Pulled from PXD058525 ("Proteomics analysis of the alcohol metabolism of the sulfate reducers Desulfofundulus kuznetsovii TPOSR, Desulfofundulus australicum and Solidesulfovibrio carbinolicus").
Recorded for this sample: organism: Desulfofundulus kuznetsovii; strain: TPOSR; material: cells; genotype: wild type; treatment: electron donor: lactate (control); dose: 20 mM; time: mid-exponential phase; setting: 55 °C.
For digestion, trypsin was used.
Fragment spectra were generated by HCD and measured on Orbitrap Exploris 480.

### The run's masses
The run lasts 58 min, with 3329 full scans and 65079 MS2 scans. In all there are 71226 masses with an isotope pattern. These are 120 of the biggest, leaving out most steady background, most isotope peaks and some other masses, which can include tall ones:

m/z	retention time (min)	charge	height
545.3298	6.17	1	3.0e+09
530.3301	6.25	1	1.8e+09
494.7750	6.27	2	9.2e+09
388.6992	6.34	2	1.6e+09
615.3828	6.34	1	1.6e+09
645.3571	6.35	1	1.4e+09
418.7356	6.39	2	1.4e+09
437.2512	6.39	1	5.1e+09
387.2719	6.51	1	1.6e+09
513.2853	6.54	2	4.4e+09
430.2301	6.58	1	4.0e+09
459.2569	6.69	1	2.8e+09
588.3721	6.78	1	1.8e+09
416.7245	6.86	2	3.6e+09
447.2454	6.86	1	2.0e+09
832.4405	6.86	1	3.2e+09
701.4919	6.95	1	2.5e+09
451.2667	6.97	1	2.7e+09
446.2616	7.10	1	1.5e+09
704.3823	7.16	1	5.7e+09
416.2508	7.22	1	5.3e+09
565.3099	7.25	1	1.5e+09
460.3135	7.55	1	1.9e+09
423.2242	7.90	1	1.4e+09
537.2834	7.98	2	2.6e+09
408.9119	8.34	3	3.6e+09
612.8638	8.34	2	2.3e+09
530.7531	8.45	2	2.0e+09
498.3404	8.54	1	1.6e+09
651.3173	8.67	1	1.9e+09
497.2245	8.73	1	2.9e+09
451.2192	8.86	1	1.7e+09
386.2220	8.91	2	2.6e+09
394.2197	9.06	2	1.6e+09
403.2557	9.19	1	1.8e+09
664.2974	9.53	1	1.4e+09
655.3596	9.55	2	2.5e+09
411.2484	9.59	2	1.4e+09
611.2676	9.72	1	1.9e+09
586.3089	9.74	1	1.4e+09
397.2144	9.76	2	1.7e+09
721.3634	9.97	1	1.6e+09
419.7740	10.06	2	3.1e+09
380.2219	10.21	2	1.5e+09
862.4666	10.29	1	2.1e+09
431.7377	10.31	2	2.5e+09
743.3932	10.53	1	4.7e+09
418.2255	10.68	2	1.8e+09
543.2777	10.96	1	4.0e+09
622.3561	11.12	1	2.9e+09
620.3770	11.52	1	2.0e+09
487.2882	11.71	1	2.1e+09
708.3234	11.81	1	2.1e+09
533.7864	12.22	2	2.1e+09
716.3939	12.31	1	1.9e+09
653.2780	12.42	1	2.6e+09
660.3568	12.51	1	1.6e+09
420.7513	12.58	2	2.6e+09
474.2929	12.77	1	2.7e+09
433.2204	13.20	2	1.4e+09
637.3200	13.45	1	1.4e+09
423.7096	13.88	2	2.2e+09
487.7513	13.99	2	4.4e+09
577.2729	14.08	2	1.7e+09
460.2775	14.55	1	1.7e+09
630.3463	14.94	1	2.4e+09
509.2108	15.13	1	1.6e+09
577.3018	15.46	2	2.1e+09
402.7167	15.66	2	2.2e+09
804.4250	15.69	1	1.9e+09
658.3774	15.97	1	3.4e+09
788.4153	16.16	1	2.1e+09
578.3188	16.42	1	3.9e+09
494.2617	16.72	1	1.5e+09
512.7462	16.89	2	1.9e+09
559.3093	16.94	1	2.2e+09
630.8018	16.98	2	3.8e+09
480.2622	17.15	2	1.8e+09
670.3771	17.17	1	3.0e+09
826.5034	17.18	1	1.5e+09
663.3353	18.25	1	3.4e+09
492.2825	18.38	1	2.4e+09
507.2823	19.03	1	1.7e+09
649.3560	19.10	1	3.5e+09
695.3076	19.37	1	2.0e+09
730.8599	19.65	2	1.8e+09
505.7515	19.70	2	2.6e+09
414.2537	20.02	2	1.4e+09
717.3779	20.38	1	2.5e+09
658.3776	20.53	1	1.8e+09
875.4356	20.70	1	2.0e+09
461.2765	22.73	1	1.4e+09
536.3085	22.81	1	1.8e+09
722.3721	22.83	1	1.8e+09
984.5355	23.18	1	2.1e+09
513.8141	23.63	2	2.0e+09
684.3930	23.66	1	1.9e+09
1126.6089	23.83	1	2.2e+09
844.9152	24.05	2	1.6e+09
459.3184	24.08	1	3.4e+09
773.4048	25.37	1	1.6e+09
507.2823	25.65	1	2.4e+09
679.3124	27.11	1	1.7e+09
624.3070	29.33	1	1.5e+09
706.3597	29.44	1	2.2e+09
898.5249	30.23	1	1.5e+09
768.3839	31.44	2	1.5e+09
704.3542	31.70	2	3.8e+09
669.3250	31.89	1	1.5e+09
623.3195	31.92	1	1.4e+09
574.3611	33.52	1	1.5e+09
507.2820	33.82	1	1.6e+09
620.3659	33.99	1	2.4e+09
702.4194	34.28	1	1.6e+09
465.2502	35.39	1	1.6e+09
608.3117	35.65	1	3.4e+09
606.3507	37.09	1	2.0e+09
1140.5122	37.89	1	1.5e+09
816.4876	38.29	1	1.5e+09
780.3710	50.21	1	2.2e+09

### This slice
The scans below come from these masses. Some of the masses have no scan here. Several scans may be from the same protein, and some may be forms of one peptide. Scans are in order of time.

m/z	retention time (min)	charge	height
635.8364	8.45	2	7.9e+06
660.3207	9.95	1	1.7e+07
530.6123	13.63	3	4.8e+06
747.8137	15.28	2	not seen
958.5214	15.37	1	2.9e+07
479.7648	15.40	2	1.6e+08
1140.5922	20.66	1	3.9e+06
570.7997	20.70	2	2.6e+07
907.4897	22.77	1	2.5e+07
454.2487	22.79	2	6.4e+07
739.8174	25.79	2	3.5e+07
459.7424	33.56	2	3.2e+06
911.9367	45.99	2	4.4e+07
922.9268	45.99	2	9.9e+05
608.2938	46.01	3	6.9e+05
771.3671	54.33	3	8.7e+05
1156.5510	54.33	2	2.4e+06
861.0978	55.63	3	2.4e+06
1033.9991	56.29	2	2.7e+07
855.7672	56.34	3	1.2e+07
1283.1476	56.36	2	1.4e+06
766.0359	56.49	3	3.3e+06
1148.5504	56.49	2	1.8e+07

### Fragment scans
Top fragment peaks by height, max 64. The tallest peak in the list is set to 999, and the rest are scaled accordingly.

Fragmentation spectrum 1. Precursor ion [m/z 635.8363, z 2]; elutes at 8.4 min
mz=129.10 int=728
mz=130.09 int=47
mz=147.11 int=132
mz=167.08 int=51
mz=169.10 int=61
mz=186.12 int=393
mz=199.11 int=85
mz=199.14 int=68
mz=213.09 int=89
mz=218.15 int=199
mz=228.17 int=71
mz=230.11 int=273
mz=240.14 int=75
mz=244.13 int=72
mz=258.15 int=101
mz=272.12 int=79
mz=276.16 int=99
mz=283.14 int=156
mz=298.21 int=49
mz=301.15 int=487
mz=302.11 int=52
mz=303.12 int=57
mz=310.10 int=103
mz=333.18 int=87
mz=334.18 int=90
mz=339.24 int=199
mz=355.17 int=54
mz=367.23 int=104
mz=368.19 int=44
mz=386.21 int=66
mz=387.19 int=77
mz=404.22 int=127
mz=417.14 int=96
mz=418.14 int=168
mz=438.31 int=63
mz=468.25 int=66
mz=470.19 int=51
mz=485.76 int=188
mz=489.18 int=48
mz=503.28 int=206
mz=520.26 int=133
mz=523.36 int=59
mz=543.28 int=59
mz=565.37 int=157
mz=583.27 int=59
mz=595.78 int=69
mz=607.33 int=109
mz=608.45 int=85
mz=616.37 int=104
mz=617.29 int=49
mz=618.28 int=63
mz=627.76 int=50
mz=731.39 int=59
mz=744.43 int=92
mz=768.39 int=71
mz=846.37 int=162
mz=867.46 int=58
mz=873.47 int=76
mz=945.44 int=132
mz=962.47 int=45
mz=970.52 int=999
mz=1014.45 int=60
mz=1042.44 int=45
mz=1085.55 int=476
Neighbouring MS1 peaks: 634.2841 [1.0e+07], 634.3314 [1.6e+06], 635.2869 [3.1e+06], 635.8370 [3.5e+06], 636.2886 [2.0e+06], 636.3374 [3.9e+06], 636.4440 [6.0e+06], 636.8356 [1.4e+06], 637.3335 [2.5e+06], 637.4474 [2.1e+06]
Identified fragments:
* 147.11 = y1
* 276.16 = y2
* 404.22 = y3
* 503.28 = y4
* 616.37 = y5
* 744.43 = y6
* 873.47 = y7
* 970.52 = y8
* 485.76 = y8^2+
* 1085.55 = y9
* 543.28 = y9^2+
* 607.33 = y10^2+
* 186.12 = b2
* 301.15 = b3
* 768.39 = b7
* 867.46 = b8
* 129.10 = y1-H2O
* 130.09 = y1-NH3
* 258.15 = y2-H2O
* 386.21 = y3-H2O
* 387.19 = y3-NH3
* 169.10 = b2-NH3
* 283.14 = b3-H2O
* 213.09 = DP internal
* 244.13 = KD internal
* 468.25 = PEQI internal
* 470.19 = DPEQ internal
Candidate peptides: {"GKDPEQIVQEK": "99%"}
From: Aspartyl/glutamyl-tRNA(Asn/Gln) amidotransferase subunit B (gatB, A0A1M6ITQ7, Desulfofundulus thermosubterraneus)

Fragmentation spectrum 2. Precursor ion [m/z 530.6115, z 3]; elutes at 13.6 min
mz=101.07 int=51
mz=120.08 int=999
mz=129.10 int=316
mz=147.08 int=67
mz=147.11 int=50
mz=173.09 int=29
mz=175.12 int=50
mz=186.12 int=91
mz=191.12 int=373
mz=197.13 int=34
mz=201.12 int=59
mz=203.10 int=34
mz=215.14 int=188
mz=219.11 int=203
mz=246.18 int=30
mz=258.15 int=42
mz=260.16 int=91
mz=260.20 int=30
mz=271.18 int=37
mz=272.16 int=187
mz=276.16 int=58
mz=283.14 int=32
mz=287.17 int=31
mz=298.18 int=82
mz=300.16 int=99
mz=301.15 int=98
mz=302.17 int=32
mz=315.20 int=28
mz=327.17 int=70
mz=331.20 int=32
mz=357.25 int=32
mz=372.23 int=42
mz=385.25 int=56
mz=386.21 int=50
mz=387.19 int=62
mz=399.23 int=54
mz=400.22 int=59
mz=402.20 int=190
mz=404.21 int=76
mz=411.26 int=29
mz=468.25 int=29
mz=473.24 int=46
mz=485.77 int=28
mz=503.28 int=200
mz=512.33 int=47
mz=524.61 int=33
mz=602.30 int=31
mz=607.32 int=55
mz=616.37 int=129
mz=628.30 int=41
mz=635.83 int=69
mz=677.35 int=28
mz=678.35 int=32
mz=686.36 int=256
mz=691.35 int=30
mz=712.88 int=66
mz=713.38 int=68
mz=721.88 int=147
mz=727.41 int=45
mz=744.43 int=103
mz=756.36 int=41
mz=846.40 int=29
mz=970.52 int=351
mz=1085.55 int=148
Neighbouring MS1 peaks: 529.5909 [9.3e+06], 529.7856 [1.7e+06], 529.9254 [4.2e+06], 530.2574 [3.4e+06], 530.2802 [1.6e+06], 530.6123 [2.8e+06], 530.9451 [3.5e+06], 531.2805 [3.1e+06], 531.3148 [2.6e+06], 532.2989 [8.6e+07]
Against scan 1, the neutral mass is about 319.15 Da heavier. Recurring here: that scan's y3, y4, y5, y6, y8, y8^2+, y9 and y10^2+.
Identified fragments:
* 147.11 = y1
* 276.16 = y2
* 404.21 = y3
* 503.28 = y4
* 616.37 = y5
* 744.43 = y6
* 970.52 = y8
* 485.77 = y8^2+
* 1085.55 = y9
* 607.32 = y10^2+
* 635.83 = y11^2+
* 686.36 = y12^2+
* 721.88 = y13^2+
* 219.11 = b2
* 846.40 = b8
* 129.10 = y1-H2O
* 258.15 = y2-H2O
* 386.21 = y3-H2O
* 387.19 = y3-NH3
* 727.41 = y6-NH3
* 677.35 = y12-H2O^2+
* 712.88 = y13-H2O^2+
* 602.30 = b6-H2O
* 191.12 = a2
* 524.61 = parent-H2O^3+
* 173.09 = AT internal
* 186.12 = GK internal
* 287.17 = TGK internal
* 301.15 = GKD internal
* 402.20 = TGKD internal
* 468.25 = PEQI internal
* 101.07 = imm. Q
* 120.08 = imm. F
* 713.38 = y13-H2O^2+ isotope
Candidate peptides: {"FATGKDPEQIVQEK": "99%"}
From: Aspartyl/glutamyl-tRNA(Asn/Gln) amidotransferase subunit B (gatB, A0A1M6ITQ7, Desulfofundulus thermosubterraneus)

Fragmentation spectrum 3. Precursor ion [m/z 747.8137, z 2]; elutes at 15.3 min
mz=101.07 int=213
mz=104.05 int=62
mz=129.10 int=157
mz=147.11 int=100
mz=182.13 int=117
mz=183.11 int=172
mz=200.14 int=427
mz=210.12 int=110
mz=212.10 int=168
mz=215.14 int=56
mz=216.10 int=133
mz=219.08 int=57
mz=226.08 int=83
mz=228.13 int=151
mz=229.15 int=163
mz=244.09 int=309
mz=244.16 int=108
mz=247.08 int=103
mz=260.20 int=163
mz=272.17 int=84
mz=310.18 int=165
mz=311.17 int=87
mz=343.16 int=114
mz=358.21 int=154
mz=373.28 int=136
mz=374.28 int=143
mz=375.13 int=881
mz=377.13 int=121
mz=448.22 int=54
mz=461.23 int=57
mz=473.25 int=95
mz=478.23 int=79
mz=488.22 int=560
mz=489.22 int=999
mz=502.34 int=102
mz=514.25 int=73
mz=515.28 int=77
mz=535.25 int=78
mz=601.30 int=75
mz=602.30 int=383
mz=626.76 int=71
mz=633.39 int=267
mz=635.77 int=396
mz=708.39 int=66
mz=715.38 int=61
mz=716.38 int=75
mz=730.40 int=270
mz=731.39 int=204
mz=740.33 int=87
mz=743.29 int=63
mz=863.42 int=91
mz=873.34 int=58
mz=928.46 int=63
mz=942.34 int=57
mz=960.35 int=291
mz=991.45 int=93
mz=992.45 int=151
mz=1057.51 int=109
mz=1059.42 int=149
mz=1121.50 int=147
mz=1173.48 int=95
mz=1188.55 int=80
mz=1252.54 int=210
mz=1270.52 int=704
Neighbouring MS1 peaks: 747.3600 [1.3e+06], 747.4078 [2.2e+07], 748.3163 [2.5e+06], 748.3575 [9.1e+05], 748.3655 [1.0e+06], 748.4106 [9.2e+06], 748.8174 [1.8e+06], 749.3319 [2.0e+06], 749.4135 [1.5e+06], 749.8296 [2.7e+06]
Identified fragments:
* 272.17 = y2
* 473.25 = y4
* 602.30 = y5
* 715.38 = y6
* 991.45 = y8
* 244.09 = b2
* 375.13 = b3
* 226.08 = b2-H2O
* 216.10 = a2
* 104.05 = imm. M
Candidate peptides: {"NEMEEM(ox)IENSPR": "99%"}
From: ATPase (SAMN02745219_02880, A0A1M6KGH9, Desulfofundulus thermosubterraneus)

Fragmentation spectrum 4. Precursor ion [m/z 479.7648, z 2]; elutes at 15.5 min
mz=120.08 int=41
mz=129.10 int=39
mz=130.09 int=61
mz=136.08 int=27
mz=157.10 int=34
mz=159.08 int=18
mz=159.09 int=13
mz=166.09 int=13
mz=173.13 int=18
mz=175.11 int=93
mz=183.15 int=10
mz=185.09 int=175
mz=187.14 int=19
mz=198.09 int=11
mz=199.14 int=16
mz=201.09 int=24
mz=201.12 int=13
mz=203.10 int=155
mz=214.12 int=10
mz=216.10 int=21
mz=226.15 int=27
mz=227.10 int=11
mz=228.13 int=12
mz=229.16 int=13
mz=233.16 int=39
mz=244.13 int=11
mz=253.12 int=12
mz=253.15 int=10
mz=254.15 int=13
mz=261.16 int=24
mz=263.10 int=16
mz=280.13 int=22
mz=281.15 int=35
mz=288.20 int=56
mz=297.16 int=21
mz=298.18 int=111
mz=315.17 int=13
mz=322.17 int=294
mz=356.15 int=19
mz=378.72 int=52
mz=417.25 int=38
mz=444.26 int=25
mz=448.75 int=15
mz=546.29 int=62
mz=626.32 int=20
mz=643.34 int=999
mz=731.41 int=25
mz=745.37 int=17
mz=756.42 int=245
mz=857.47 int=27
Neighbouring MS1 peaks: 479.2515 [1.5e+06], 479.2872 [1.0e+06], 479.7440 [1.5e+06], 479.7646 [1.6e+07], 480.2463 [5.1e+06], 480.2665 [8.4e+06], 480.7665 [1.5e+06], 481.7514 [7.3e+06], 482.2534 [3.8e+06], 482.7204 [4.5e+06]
Identified fragments:
* 288.20 = y2
* 417.25 = y3
* 546.29 = y4
* 643.34 = y5
* 322.17 = y5^2+
* 756.42 = y6
* 378.72 = y6^2+
* 857.47 = y7
* 203.10 = b2
* 626.32 = y5-NH3
* 185.09 = b2-H2O
* 298.18 = b3-H2O
* 175.11 = a2
* 227.10 = PE internal
* 356.15 = PEE internal
Candidate peptides: {"TTLPEELR": "95%", "TTLPEEIR": "5%"}
From: ATPase (SAMN02745219_02880, A0A1M6KGH9, Desulfofundulus thermosubterraneus)

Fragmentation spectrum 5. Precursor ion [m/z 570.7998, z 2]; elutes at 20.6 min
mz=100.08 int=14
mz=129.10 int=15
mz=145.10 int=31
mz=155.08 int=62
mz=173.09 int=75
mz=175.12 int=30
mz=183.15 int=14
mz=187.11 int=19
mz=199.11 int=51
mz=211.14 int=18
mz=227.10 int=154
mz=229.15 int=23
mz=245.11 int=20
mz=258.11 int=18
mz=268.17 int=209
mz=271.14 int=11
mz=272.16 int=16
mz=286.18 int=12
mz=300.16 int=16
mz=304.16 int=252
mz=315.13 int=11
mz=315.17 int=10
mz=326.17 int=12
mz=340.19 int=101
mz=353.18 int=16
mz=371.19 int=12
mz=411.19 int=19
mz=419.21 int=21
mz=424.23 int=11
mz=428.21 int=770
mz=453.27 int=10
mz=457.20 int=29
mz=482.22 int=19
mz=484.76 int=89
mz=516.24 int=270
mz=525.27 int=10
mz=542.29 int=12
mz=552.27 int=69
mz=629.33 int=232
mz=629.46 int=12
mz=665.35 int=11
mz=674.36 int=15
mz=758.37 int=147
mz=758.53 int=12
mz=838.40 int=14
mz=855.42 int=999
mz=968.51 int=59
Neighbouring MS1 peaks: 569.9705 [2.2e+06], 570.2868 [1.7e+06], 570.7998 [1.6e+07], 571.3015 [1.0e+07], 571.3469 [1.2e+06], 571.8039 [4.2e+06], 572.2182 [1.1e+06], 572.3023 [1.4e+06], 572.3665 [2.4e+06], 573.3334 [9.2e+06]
Identified fragments:
* 175.12 = y1
* 304.16 = y2
* 516.24 = y4
* 629.33 = y5
* 315.17 = y5^2+
* 758.37 = y6
* 855.42 = y7
* 428.21 = y7^2+
* 968.51 = y8
* 484.76 = y8^2+
* 173.09 = b2
* 286.18 = b3
* 838.40 = y7-NH3
* 419.21 = y7-H2O^2+
* 155.08 = b2-H2O
* 268.17 = b3-H2O
* 145.10 = a2
* 183.15 = LP-CO internal
* 199.11 = PE-CO internal
* 211.14 = LP internal
* 227.10 = PE internal
* 326.17 = LPD internal
* 340.19 = LPE internal
* 453.27 = LPEL internal
* 552.27 = PELPD internal
Candidate peptides: {"ATLPELPDER": "99%"}
From: Aspartyl/glutamyl-tRNA(Asn/Gln) amidotransferase subunit B (gatB, A0A1M6ITQ7, Desulfofundulus thermosubterraneus)

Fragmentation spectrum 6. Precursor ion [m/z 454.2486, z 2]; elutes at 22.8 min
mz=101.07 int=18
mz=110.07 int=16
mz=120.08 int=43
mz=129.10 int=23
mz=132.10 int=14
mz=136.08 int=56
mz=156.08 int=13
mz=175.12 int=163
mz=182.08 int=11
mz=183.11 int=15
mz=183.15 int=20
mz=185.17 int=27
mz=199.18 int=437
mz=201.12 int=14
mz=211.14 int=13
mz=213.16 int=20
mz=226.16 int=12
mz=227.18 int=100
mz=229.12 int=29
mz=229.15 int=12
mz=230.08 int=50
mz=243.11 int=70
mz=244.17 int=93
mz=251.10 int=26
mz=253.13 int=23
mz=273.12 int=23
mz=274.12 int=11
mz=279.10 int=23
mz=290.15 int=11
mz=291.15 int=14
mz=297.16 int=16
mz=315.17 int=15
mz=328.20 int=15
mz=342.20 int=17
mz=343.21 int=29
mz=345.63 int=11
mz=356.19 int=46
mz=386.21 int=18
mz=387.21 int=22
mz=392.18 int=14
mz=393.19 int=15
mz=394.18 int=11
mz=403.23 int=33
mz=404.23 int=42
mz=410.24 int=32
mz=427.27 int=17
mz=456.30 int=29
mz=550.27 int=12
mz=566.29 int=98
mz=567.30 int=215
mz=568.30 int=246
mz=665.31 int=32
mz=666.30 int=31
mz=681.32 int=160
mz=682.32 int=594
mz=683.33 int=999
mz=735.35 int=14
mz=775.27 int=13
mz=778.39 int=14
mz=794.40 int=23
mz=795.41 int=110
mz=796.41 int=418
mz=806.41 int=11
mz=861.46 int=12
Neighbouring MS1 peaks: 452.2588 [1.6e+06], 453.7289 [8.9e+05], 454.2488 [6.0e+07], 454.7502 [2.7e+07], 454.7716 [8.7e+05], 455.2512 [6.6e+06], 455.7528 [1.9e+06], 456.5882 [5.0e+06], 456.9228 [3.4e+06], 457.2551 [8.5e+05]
Identified fragments:
* 175.12 = y1
* 290.15 = y2
* 403.23 = y3
* 566.29 = y4
* 681.32 = y5
* 794.40 = y6
* 227.18 = b2
* 342.20 = b3
* 273.12 = y2-NH3
* 386.21 = y3-NH3
* 199.18 = a2
* 392.18 = LDY internal
* 136.08 = imm. Y
Candidate peptides: {"LLDYLDR": "98%"}
From: ATPase (SAMN02745219_02880, A0A1M6KGH9, Desulfofundulus thermosubterraneus)

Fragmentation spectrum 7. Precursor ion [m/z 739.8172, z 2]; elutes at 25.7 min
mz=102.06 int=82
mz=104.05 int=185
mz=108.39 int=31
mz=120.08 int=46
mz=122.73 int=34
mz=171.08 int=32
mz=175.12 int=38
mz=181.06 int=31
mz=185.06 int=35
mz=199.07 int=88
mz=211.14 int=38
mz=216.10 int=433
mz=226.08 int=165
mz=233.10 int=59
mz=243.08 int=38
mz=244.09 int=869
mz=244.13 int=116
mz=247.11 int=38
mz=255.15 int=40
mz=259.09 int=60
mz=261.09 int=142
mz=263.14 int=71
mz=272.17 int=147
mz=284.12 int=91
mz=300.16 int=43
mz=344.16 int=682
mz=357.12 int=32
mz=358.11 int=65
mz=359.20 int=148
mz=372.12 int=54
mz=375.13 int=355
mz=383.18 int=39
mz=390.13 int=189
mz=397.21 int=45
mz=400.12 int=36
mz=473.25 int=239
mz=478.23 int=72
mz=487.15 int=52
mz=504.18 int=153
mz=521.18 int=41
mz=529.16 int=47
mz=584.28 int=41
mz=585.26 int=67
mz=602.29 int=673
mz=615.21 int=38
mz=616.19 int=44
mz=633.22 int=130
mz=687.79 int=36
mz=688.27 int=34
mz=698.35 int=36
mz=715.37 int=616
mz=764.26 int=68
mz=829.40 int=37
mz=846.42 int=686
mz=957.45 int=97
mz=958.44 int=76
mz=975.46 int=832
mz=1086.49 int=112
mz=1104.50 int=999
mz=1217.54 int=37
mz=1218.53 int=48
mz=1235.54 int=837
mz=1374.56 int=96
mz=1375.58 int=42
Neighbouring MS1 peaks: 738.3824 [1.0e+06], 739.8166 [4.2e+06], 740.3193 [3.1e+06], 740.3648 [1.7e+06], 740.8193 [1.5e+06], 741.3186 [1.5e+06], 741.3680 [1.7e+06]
Against scan 3, this peptide measures about 15.99 Da lighter. Recurring here: that scan's b2, b3, y2, y4, y5 and y6. Moved by the same mass: that scan's y8 to 975.46.
Identified fragments:
* 175.12 = y1
* 272.17 = y2
* 359.20 = y3
* 473.25 = y4
* 602.29 = y5
* 715.37 = y6
* 846.42 = y7
* 975.46 = y8
* 1104.50 = y9
* 1235.54 = y10
* 244.09 = b2
* 375.13 = b3
* 504.18 = b4
* 633.22 = b5
* 764.26 = b6
* 255.15 = y2-NH3
* 584.28 = y5-H2O
* 585.26 = y5-NH3
* 698.35 = y6-NH3
* 829.40 = y7-NH3
* 957.45 = y8-H2O
* 958.44 = y8-NH3
* 1086.49 = y9-H2O
* 1217.54 = y10-H2O
* 226.08 = b2-H2O
* 357.12 = b3-H2O
* 358.11 = b3-NH3
* 487.15 = b4-NH3
* 615.21 = b5-H2O
* 616.19 = b5-NH3
* 216.10 = a2
* 233.10 = EM-CO internal
* 243.08 = EM-H2O internal
* 259.09 = EE internal
* 261.09 = EM internal
* 372.12 = EME-H2O internal
* 390.13 = EME internal
* 521.18 = MEEM internal
* 102.06 = imm. E
* 104.05 = imm. M
Candidate peptides: {"NEMEEMIENSPR": "99%"}
From: ATPase (SAMN02745219_02880, A0A1M6KGH9, Desulfofundulus thermosubterraneus)

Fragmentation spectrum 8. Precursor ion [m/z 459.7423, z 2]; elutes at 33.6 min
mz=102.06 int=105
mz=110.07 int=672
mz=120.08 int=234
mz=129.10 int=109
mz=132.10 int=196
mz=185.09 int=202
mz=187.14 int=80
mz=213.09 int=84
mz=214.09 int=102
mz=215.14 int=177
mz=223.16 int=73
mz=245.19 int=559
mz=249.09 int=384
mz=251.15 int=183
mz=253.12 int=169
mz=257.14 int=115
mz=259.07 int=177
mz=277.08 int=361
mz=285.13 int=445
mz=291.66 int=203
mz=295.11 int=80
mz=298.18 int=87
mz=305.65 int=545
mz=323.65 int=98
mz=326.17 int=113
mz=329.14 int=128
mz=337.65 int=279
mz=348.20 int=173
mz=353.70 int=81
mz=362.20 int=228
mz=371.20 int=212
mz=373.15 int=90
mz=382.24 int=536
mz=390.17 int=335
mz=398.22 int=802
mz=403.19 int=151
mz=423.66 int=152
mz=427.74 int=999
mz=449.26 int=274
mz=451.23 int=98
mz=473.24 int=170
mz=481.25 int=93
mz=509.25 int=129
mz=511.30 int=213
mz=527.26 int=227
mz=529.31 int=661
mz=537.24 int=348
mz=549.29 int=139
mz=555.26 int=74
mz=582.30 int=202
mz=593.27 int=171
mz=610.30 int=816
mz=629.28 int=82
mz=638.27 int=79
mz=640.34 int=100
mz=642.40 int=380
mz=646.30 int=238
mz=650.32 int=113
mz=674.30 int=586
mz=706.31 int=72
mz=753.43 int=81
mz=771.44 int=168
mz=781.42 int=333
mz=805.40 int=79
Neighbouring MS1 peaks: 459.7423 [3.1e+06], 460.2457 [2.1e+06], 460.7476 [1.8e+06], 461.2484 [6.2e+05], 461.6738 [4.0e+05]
Identified fragments:
* 132.10 = y1
* 245.19 = y2
* 382.24 = y3
* 529.31 = y4
* 642.40 = y5
* 771.44 = y6
* 277.08 = b2
* 390.17 = b3
* 537.24 = b4
* 674.30 = b5
* 337.65 = b5^2+
* 511.30 = y4-H2O
* 753.43 = y6-H2O
* 213.09 = b2-CH4SO
* 259.07 = b2-H2O
* 326.17 = b3-CH4SO
* 473.24 = b4-CH4SO
* 610.30 = b5-CH4SO
* 249.09 = a2
* 646.30 = a5
* 427.74 = parent-CH4SO^2+
* 451.23 = parent-NH3^2+
* 398.22 = LFH internal
* 527.26 = ELFH internal
* 102.06 = imm. E
* 110.07 = imm. H
* 120.08 = imm. F
Candidate peptides: {"M(ox)ELFHIL": "99%"}
From: ATPase (SAMN02745219_02880, A0A1M6KGH9, Desulfofundulus thermosubterraneus)

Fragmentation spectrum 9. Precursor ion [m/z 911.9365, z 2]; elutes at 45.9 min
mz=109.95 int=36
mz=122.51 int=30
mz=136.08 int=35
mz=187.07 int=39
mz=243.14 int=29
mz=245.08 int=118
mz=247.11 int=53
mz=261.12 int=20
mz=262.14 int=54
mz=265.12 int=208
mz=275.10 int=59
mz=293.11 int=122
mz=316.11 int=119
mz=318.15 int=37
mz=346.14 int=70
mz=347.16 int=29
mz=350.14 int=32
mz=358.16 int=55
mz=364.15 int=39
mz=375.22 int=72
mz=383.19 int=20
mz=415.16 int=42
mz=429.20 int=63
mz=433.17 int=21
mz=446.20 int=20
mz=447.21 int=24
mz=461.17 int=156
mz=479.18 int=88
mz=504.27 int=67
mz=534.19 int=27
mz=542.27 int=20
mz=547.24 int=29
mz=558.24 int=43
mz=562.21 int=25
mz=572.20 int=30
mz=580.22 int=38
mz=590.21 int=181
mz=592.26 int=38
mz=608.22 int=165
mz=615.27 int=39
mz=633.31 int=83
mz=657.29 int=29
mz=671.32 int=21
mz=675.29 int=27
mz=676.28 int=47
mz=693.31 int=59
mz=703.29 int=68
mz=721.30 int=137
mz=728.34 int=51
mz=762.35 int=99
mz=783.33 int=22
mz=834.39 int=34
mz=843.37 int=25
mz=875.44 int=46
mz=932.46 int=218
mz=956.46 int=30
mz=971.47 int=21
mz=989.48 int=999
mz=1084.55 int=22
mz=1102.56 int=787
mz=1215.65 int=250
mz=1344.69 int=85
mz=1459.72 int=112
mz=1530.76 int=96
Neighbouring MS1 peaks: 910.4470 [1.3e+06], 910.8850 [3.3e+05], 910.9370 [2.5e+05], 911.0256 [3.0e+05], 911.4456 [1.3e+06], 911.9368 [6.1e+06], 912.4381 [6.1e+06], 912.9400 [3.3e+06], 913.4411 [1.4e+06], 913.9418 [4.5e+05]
Identified fragments:
* 262.14 = y2
* 375.22 = y3
* 504.27 = y4
* 633.31 = y5
* 762.35 = y6
* 875.44 = y7
* 932.46 = y8
* 989.48 = y9
* 1102.56 = y10
* 1215.65 = y11
* 1344.69 = y12
* 1459.72 = y13
* 1530.76 = y14
* 293.11 = b2
* 364.15 = b3
* 479.18 = b4
* 608.22 = b5
* 721.30 = b6
* 834.39 = b7
* 971.47 = y9-H2O
* 1084.55 = y10-H2O
* 275.10 = b2-H2O
* 346.14 = b3-H2O
* 461.17 = b4-H2O
* 590.21 = b5-H2O
* 703.29 = b6-H2O
* 265.12 = a2
* 580.22 = a5
* 693.31 = a6
* 187.07 = AD internal
* 243.14 = EI internal
* 245.08 = DE internal
* 316.11 = ADE internal
* 350.14 = YAD internal
* 358.16 = DEI internal
* 429.20 = ADEI internal
* 136.08 = imm. Y
Candidate peptides: {"EYADEILGGLEEELDK": "99%"}
From: ATPase (SAMN02745219_02880, A0A1M6KGH9, Desulfofundulus thermosubterraneus)

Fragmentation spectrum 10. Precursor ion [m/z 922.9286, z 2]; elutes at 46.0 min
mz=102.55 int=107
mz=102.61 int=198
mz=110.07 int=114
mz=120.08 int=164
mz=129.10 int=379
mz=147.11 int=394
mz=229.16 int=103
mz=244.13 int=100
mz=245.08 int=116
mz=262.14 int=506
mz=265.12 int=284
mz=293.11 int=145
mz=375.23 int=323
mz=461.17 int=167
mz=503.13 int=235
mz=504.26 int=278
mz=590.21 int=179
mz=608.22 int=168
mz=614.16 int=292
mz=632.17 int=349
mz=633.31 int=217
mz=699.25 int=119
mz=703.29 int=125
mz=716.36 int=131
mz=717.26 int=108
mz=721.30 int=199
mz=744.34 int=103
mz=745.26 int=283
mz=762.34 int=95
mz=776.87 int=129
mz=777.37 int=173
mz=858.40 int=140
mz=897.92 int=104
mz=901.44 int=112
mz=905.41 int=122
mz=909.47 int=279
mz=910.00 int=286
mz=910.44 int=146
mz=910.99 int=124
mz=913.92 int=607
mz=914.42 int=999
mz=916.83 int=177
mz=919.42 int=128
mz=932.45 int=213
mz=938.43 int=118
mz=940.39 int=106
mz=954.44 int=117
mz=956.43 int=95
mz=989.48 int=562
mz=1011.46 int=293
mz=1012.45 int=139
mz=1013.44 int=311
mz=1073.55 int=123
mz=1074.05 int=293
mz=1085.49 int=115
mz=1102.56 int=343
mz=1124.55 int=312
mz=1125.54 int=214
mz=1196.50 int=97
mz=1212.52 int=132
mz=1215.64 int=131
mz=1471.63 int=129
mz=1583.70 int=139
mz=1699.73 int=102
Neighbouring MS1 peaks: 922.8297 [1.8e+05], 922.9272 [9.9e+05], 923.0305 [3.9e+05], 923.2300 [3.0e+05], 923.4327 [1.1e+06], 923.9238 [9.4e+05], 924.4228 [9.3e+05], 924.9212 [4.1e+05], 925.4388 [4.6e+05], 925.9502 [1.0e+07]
Relative to scan 9, this peptide measures about 21.98 Da heavier. The peaks in common include that scan's y3, y4, y5, y6, y8, y9, y10 and y11.
Identified fragments:
* 147.11 = y1
* 262.14 = y2
* 375.23 = y3
* 504.26 = y4
* 633.31 = y5
* 762.34 = y6
* 932.45 = y8
* 989.48 = y9
* 1102.56 = y10
* 1215.64 = y11
* 776.87 = y14^2+
* 858.40 = y15^2+
* 293.11 = b2
* 1212.52 = b11
* 1583.70 = b14
* 129.10 = y1-H2O
* 244.13 = y2-H2O
* 744.34 = y6-H2O
* 265.12 = a2
* 913.92 = parent-H2O^2+
* 914.42 = parent-NH3^2+
* 777.37 = y14^2+ isotope
Candidate peptides: {"EYADEILGGLEEELDK, carrying a sodium ion in place of a proton (+21.982 Da) at an undetermined site": "90%"}
From: ATPase (SAMN02745219_02880, A0A1M6KGH9, Desulfofundulus thermosubterraneus)

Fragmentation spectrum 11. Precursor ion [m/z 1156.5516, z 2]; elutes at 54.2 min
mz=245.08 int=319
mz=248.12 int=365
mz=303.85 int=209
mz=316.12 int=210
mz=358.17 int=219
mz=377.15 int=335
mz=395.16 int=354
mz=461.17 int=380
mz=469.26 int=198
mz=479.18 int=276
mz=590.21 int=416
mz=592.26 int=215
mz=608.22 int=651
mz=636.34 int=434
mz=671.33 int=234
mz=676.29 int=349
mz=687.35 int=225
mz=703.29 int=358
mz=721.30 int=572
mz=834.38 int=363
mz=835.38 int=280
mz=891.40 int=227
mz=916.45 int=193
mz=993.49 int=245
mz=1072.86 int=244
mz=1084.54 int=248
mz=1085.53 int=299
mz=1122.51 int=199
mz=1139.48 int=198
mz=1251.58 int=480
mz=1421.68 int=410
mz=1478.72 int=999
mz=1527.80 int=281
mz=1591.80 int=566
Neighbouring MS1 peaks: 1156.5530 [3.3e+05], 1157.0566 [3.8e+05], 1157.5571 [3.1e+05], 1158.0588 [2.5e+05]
Compared with scan 9, the neutral mass is about 489.23 Da heavier. Recurring here: scan 9's b4, b5, b6 and b7. Moved by the same mass: scan 9's y4 to 993.49 (y8 here), y6 to 1251.58 (y10 here), y8 to 1421.68 (y12 here), y9 to 1478.72 (y13 here), y10 to 1591.80 (y14 here).
Identified fragments:
* 248.12 = y2
* 395.16 = y3
* 636.34 = y5
* 993.49 = y8
* 1251.58 = y10
* 1421.68 = y12
* 1478.72 = y13
* 1591.80 = y14
* 479.18 = b4
* 608.22 = b5
* 721.30 = b6
* 834.38 = b7
* 891.40 = b8
* 377.15 = y3-H2O
* 1527.80 = y14-CH4SO
* 461.17 = b4-H2O
* 590.21 = b5-H2O
* 703.29 = b6-H2O
* 245.08 = DE internal
* 316.12 = ADE internal
Candidate peptides: {"EYADEILGGLEEELDKIM(ox)TQ": "99%"}
From: ATPase (SAMN02745219_02880, A0A1M6KGH9, Desulfofundulus thermosubterraneus)

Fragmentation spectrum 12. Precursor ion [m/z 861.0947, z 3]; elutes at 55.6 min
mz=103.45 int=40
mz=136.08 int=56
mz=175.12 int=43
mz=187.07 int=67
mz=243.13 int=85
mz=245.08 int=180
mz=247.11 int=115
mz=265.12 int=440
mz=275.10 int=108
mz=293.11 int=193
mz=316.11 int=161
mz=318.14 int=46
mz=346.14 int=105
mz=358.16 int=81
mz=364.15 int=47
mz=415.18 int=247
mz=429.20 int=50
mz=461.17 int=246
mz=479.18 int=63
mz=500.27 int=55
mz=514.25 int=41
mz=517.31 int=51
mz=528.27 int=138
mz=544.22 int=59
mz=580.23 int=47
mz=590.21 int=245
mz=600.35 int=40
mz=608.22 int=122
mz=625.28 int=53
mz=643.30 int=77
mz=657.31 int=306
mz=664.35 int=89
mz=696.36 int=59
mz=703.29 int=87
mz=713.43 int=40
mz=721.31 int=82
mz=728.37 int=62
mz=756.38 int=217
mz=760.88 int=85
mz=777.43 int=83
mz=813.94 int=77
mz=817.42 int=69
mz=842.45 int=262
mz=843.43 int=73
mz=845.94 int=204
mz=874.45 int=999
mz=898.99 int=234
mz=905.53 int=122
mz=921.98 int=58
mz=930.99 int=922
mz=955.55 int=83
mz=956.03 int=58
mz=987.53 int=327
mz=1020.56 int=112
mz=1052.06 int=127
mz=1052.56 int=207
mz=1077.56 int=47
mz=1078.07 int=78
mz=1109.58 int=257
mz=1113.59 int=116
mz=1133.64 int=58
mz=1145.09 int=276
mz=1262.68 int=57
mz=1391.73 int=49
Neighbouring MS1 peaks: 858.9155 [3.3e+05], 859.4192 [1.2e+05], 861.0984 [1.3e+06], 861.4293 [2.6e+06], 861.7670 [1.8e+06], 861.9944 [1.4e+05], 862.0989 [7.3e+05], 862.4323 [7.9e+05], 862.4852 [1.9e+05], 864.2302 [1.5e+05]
Compared with scan 11, the neutral mass is about 269.17 Da heavier. The peaks in common include scan 11's b4, b5 and b6. Moved by the same mass: that scan's y2 to 517.31 (y4 here), y3 to 664.35 (y5 here), y5 to 905.53 (y7 here), y8 to 1262.68 (y10 here).
Identified fragments:
* 175.12 = y1
* 517.31 = y4
* 664.35 = y5
* 777.43 = y6
* 905.53 = y7
* 1020.56 = y8
* 1133.64 = y9
* 1262.68 = y10
* 1391.73 = y11
* 696.36 = y11^2+
* 760.88 = y12^2+
* 817.42 = y13^2+
* 845.94 = y14^2+
* 874.45 = y15^2+
* 930.99 = y16^2+
* 987.53 = y17^2+
* 1052.06 = y18^2+
* 1109.58 = y19^2+
* 1145.09 = y20^2+
* 293.11 = b2
* 364.15 = b3
* 479.18 = b4
* 608.22 = b5
* 721.31 = b6
* 600.35 = y5-CH4SO
* 713.43 = y6-CH4SO
* 813.94 = y14-CH4SO^2+
* 842.45 = y15-CH4SO^2+
* 898.99 = y16-CH4SO^2+
* 921.98 = y16-H2O^2+
* 275.10 = b2-H2O
* 346.14 = b3-H2O
* 461.17 = b4-H2O
* 590.21 = b5-H2O
* 703.29 = b6-H2O
* 265.12 = a2
* 580.23 = a5
* 187.07 = AD internal
* 243.13 = EI internal
* 245.08 = DE internal
* 316.11 = ADE internal
* 358.16 = DEI internal
* 429.20 = ADEI internal
* 136.08 = imm. Y
* 1052.56 = y18^2+ isotope
Candidate peptides: {"EYADEILGGLEEELDKIM(ox)TQIR": "99%"}
From: ATPase (SAMN02745219_02880, A0A1M6KGH9, Desulfofundulus thermosubterraneus)

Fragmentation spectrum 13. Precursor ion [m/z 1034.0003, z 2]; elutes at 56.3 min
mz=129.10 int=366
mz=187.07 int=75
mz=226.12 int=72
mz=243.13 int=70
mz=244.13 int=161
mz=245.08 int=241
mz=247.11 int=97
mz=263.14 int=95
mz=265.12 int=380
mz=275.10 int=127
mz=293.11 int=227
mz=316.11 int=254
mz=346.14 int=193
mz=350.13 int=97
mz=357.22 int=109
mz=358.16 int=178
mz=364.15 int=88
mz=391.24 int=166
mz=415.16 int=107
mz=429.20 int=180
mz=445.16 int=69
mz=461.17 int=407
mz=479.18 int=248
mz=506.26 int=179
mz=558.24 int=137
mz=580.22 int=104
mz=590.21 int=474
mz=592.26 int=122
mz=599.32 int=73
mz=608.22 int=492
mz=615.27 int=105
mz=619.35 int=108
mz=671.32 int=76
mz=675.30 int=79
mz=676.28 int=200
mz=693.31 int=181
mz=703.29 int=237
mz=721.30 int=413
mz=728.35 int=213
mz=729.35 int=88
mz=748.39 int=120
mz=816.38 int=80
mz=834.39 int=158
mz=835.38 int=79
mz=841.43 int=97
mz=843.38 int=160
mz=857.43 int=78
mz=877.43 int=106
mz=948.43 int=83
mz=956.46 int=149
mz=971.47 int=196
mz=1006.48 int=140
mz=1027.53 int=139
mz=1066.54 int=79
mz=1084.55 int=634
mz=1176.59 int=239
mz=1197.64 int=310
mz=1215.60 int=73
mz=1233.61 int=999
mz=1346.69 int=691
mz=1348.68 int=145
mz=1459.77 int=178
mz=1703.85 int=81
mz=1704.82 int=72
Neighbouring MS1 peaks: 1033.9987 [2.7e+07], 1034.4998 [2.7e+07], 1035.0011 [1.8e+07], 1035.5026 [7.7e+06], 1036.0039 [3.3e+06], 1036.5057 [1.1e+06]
Against scan 9, this peptide measures about 244.13 Da heavier. Shared peaks include scan 9's b2, b3, b4, b5, b6 and b7. Moved by the same mass: that scan's y2 to 506.26 (y4 here), y3 to 619.35 (y5 here), y4 to 748.39 (y6 here), y5 to 877.43 (y7 here), y6 to 1006.48 (y8 here).
Identified fragments:
* 263.14 = y2
* 391.24 = y3
* 506.26 = y4
* 619.35 = y5
* 748.39 = y6
* 877.43 = y7
* 1006.48 = y8
* 1176.59 = y10
* 1233.61 = y11
* 1346.69 = y12
* 1459.77 = y13
* 1703.85 = y15
* 293.11 = b2
* 364.15 = b3
* 479.18 = b4
* 608.22 = b5
* 721.30 = b6
* 834.39 = b7
* 948.43 = b9
* 1215.60 = y11-H2O
* 275.10 = b2-H2O
* 346.14 = b3-H2O
* 461.17 = b4-H2O
* 590.21 = b5-H2O
* 703.29 = b6-H2O
* 816.38 = b7-H2O
* 265.12 = a2
* 580.22 = a5
* 693.31 = a6
* 187.07 = AD internal
* 243.13 = EI internal
* 244.13 = DK internal
* 245.08 = DE internal
* 316.11 = ADE internal
* 350.13 = YAD internal
* 358.16 = DEI internal
* 429.20 = ADEI internal
Candidate peptides: {"EYADEILGGLEEELDKIM": "99%"}
From: ATPase (SAMN02745219_02880, A0A1M6KGH9, Desulfofundulus thermosubterraneus)

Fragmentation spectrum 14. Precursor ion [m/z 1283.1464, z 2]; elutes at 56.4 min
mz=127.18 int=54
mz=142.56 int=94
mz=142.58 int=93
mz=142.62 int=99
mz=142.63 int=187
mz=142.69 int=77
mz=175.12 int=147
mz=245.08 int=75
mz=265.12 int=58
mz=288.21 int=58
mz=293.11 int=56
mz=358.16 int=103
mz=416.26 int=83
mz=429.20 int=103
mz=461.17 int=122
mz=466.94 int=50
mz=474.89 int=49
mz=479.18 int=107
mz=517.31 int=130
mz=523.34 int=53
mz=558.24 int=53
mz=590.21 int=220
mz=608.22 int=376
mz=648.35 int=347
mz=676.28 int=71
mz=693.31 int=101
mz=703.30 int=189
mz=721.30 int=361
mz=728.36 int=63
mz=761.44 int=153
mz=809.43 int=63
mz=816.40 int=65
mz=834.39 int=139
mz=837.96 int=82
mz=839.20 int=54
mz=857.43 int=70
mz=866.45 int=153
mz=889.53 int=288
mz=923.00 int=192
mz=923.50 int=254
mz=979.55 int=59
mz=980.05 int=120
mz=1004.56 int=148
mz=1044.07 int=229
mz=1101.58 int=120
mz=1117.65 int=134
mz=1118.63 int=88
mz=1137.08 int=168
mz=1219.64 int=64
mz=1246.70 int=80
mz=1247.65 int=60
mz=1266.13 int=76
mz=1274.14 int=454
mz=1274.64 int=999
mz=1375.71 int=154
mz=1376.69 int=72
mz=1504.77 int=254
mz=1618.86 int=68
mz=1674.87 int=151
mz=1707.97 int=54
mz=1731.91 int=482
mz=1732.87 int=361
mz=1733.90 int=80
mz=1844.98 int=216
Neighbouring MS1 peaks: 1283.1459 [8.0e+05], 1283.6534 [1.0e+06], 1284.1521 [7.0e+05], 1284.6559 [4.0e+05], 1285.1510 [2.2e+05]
Compared with scan 12, this peptide measures about 15.98 Da lighter. Shared peaks include that scan's b2, b4, b5, b6, y1 and y4. Shifted by that mass: that scan's y5 to 648.35, y6 to 761.44, y7 to 889.53, y8 to 1004.56, y9 to 1117.65.
Identified fragments:
* 175.12 = y1
* 288.21 = y2
* 416.26 = y3
* 517.31 = y4
* 648.35 = y5
* 761.44 = y6
* 889.53 = y7
* 1004.56 = y8
* 1117.65 = y9
* 1246.70 = y10
* 1375.71 = y11
* 1504.77 = y12
* 809.43 = y13^2+
* 1674.87 = y14
* 1731.91 = y15
* 866.45 = y15^2+
* 1844.98 = y16
* 923.00 = y16^2+
* 979.55 = y17^2+
* 1044.07 = y18^2+
* 1101.58 = y19^2+
* 1137.08 = y20^2+
* 293.11 = b2
* 479.18 = b4
* 608.22 = b5
* 721.30 = b6
* 834.39 = b7
* 461.17 = b4-H2O
* 590.21 = b5-H2O
* 703.30 = b6-H2O
* 265.12 = a2
* 693.31 = a6
* 1274.14 = parent-H2O^2+
* 1274.64 = parent-NH3^2+
* 245.08 = DE internal
* 358.16 = DEI internal
* 429.20 = ADEI internal
* 923.50 = y16^2+ isotope
* 980.05 = y17^2+ isotope
Candidate peptides: {"EYADEILGGLEEELDKIMTQIR": "99%"}
From: ATPase (SAMN02745219_02880, A0A1M6KGH9, Desulfofundulus thermosubterraneus)

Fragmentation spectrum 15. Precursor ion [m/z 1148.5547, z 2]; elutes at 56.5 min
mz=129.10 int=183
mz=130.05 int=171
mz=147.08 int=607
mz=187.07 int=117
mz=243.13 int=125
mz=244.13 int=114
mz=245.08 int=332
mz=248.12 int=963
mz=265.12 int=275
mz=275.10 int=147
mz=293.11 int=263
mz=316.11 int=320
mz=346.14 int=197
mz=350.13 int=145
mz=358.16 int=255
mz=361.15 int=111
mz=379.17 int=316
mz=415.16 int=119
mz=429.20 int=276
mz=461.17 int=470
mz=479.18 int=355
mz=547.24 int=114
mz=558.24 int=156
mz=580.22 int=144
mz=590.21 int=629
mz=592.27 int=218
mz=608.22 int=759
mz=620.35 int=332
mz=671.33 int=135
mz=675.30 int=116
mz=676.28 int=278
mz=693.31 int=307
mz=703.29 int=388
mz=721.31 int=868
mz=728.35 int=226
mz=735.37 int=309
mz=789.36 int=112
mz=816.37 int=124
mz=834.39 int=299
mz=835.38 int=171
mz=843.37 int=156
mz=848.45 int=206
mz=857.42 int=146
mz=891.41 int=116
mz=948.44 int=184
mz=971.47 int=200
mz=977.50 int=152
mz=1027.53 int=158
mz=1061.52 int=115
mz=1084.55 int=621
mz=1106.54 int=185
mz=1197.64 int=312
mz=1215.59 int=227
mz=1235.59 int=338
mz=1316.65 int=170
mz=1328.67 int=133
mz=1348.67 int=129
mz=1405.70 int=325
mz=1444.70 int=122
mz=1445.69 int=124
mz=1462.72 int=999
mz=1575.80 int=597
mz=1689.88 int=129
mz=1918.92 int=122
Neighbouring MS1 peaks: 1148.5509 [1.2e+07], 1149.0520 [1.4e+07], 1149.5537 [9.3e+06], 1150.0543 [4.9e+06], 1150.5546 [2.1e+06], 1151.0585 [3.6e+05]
Relative to scan 11, this peptide measures about 15.99 Da lighter. Shared peaks include scan 11's b4, b5, b6, b7, b8 and y2. Shifted by that mass: scan 11's y3 to 379.17, y5 to 620.35, y8 to 977.50, y10 to 1235.59, y12 to 1405.70.
Identified fragments:
* 147.08 = y1
* 248.12 = y2
* 379.17 = y3
* 620.35 = y5
* 735.37 = y6
* 848.45 = y7
* 977.50 = y8
* 1106.54 = y9
* 1235.59 = y10
* 1348.67 = y11
* 1405.70 = y12
* 1462.72 = y13
* 1575.80 = y14
* 293.11 = b2
* 479.18 = b4
* 608.22 = b5
* 721.31 = b6
* 834.39 = b7
* 891.41 = b8
* 948.44 = b9
* 1061.52 = b10
* 130.05 = y1-NH3
* 361.15 = y3-H2O
* 1444.70 = y13-H2O
* 1445.69 = y13-NH3
* 275.10 = b2-H2O
* 346.14 = b3-H2O
* 461.17 = b4-H2O
* 590.21 = b5-H2O
* 703.29 = b6-H2O
* 816.37 = b7-H2O
* 265.12 = a2
* 580.22 = a5
* 693.31 = a6
* 187.07 = AD internal
* 243.13 = EI internal
* 244.13 = DK internal
* 245.08 = DE internal
* 316.11 = ADE internal
* 350.13 = YAD internal
* 358.16 = DEI internal
* 429.20 = ADEI internal
Candidate peptides: {"EYADEILGGLEEELDKIMTQ": "99%"}
From: ATPase (SAMN02745219_02880, A0A1M6KGH9, Desulfofundulus thermosubterraneus)

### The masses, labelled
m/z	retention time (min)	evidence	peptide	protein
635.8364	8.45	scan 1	GKDPEQIVQEK	gatB
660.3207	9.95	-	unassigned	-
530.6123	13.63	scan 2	FATGKDPEQIVQEK	gatB
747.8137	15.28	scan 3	NEMEEM(ox)IENSPR	ATPase (A0A1M6KGH9)
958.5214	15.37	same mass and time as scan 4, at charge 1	TTLPEELR	ATPase (A0A1M6KGH9)
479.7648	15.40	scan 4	TTLPEELR	ATPase (A0A1M6KGH9)
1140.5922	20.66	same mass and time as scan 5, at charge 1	ATLPELPDER	gatB
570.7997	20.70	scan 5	ATLPELPDER	gatB
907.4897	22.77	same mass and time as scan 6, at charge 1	LLDYLDR	ATPase (A0A1M6KGH9)
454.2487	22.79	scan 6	LLDYLDR	ATPase (A0A1M6KGH9)
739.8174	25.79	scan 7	NEMEEMIENSPR	ATPase (A0A1M6KGH9)
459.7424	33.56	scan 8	M(ox)ELFHIL	ATPase (A0A1M6KGH9)
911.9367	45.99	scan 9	EYADEILGGLEEELDK	ATPase (A0A1M6KGH9)
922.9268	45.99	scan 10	EYADEILGGLEEELDK with a sodium ion in place of a proton (+21.982 Da); the site is not settled	ATPase (A0A1M6KGH9)
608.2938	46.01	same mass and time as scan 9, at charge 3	EYADEILGGLEEELDK	ATPase (A0A1M6KGH9)
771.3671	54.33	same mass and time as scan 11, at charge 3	EYADEILGGLEEELDKIM(ox)TQ	ATPase (A0A1M6KGH9)
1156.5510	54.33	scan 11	EYADEILGGLEEELDKIM(ox)TQ	ATPase (A0A1M6KGH9)
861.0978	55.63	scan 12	EYADEILGGLEEELDKIM(ox)TQIR	ATPase (A0A1M6KGH9)
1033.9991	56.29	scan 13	EYADEILGGLEEELDKIM	ATPase (A0A1M6KGH9)
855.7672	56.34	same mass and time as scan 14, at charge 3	EYADEILGGLEEELDKIMTQIR	ATPase (A0A1M6KGH9)
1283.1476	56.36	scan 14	EYADEILGGLEEELDKIMTQIR	ATPase (A0A1M6KGH9)
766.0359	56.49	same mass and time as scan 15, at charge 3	EYADEILGGLEEELDKIMTQ	ATPase (A0A1M6KGH9)
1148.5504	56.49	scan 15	EYADEILGGLEEELDKIMTQ	ATPase (A0A1M6KGH9)

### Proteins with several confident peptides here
- Scans 1, 2 and 5: 3 peptides of Aspartyl/glutamyl-tRNA(Asn/Gln) amidotransferase subunit B (gatB, A0A1M6ITQ7, Desulfofundulus thermosubterraneus). These scans cover residues 296-305 and 400-413 of its 481 residues.
- Scans 3, 4, 6, 7, 8, 9, 10, 11, 12, 13, 14 and 15: 8 peptides of ATPase (SAMN02745219_02880, A0A1M6KGH9, Desulfofundulus thermosubterraneus). These scans cover residues 1-19, 33-39, 42-49 and 117-138 of its 160 residues.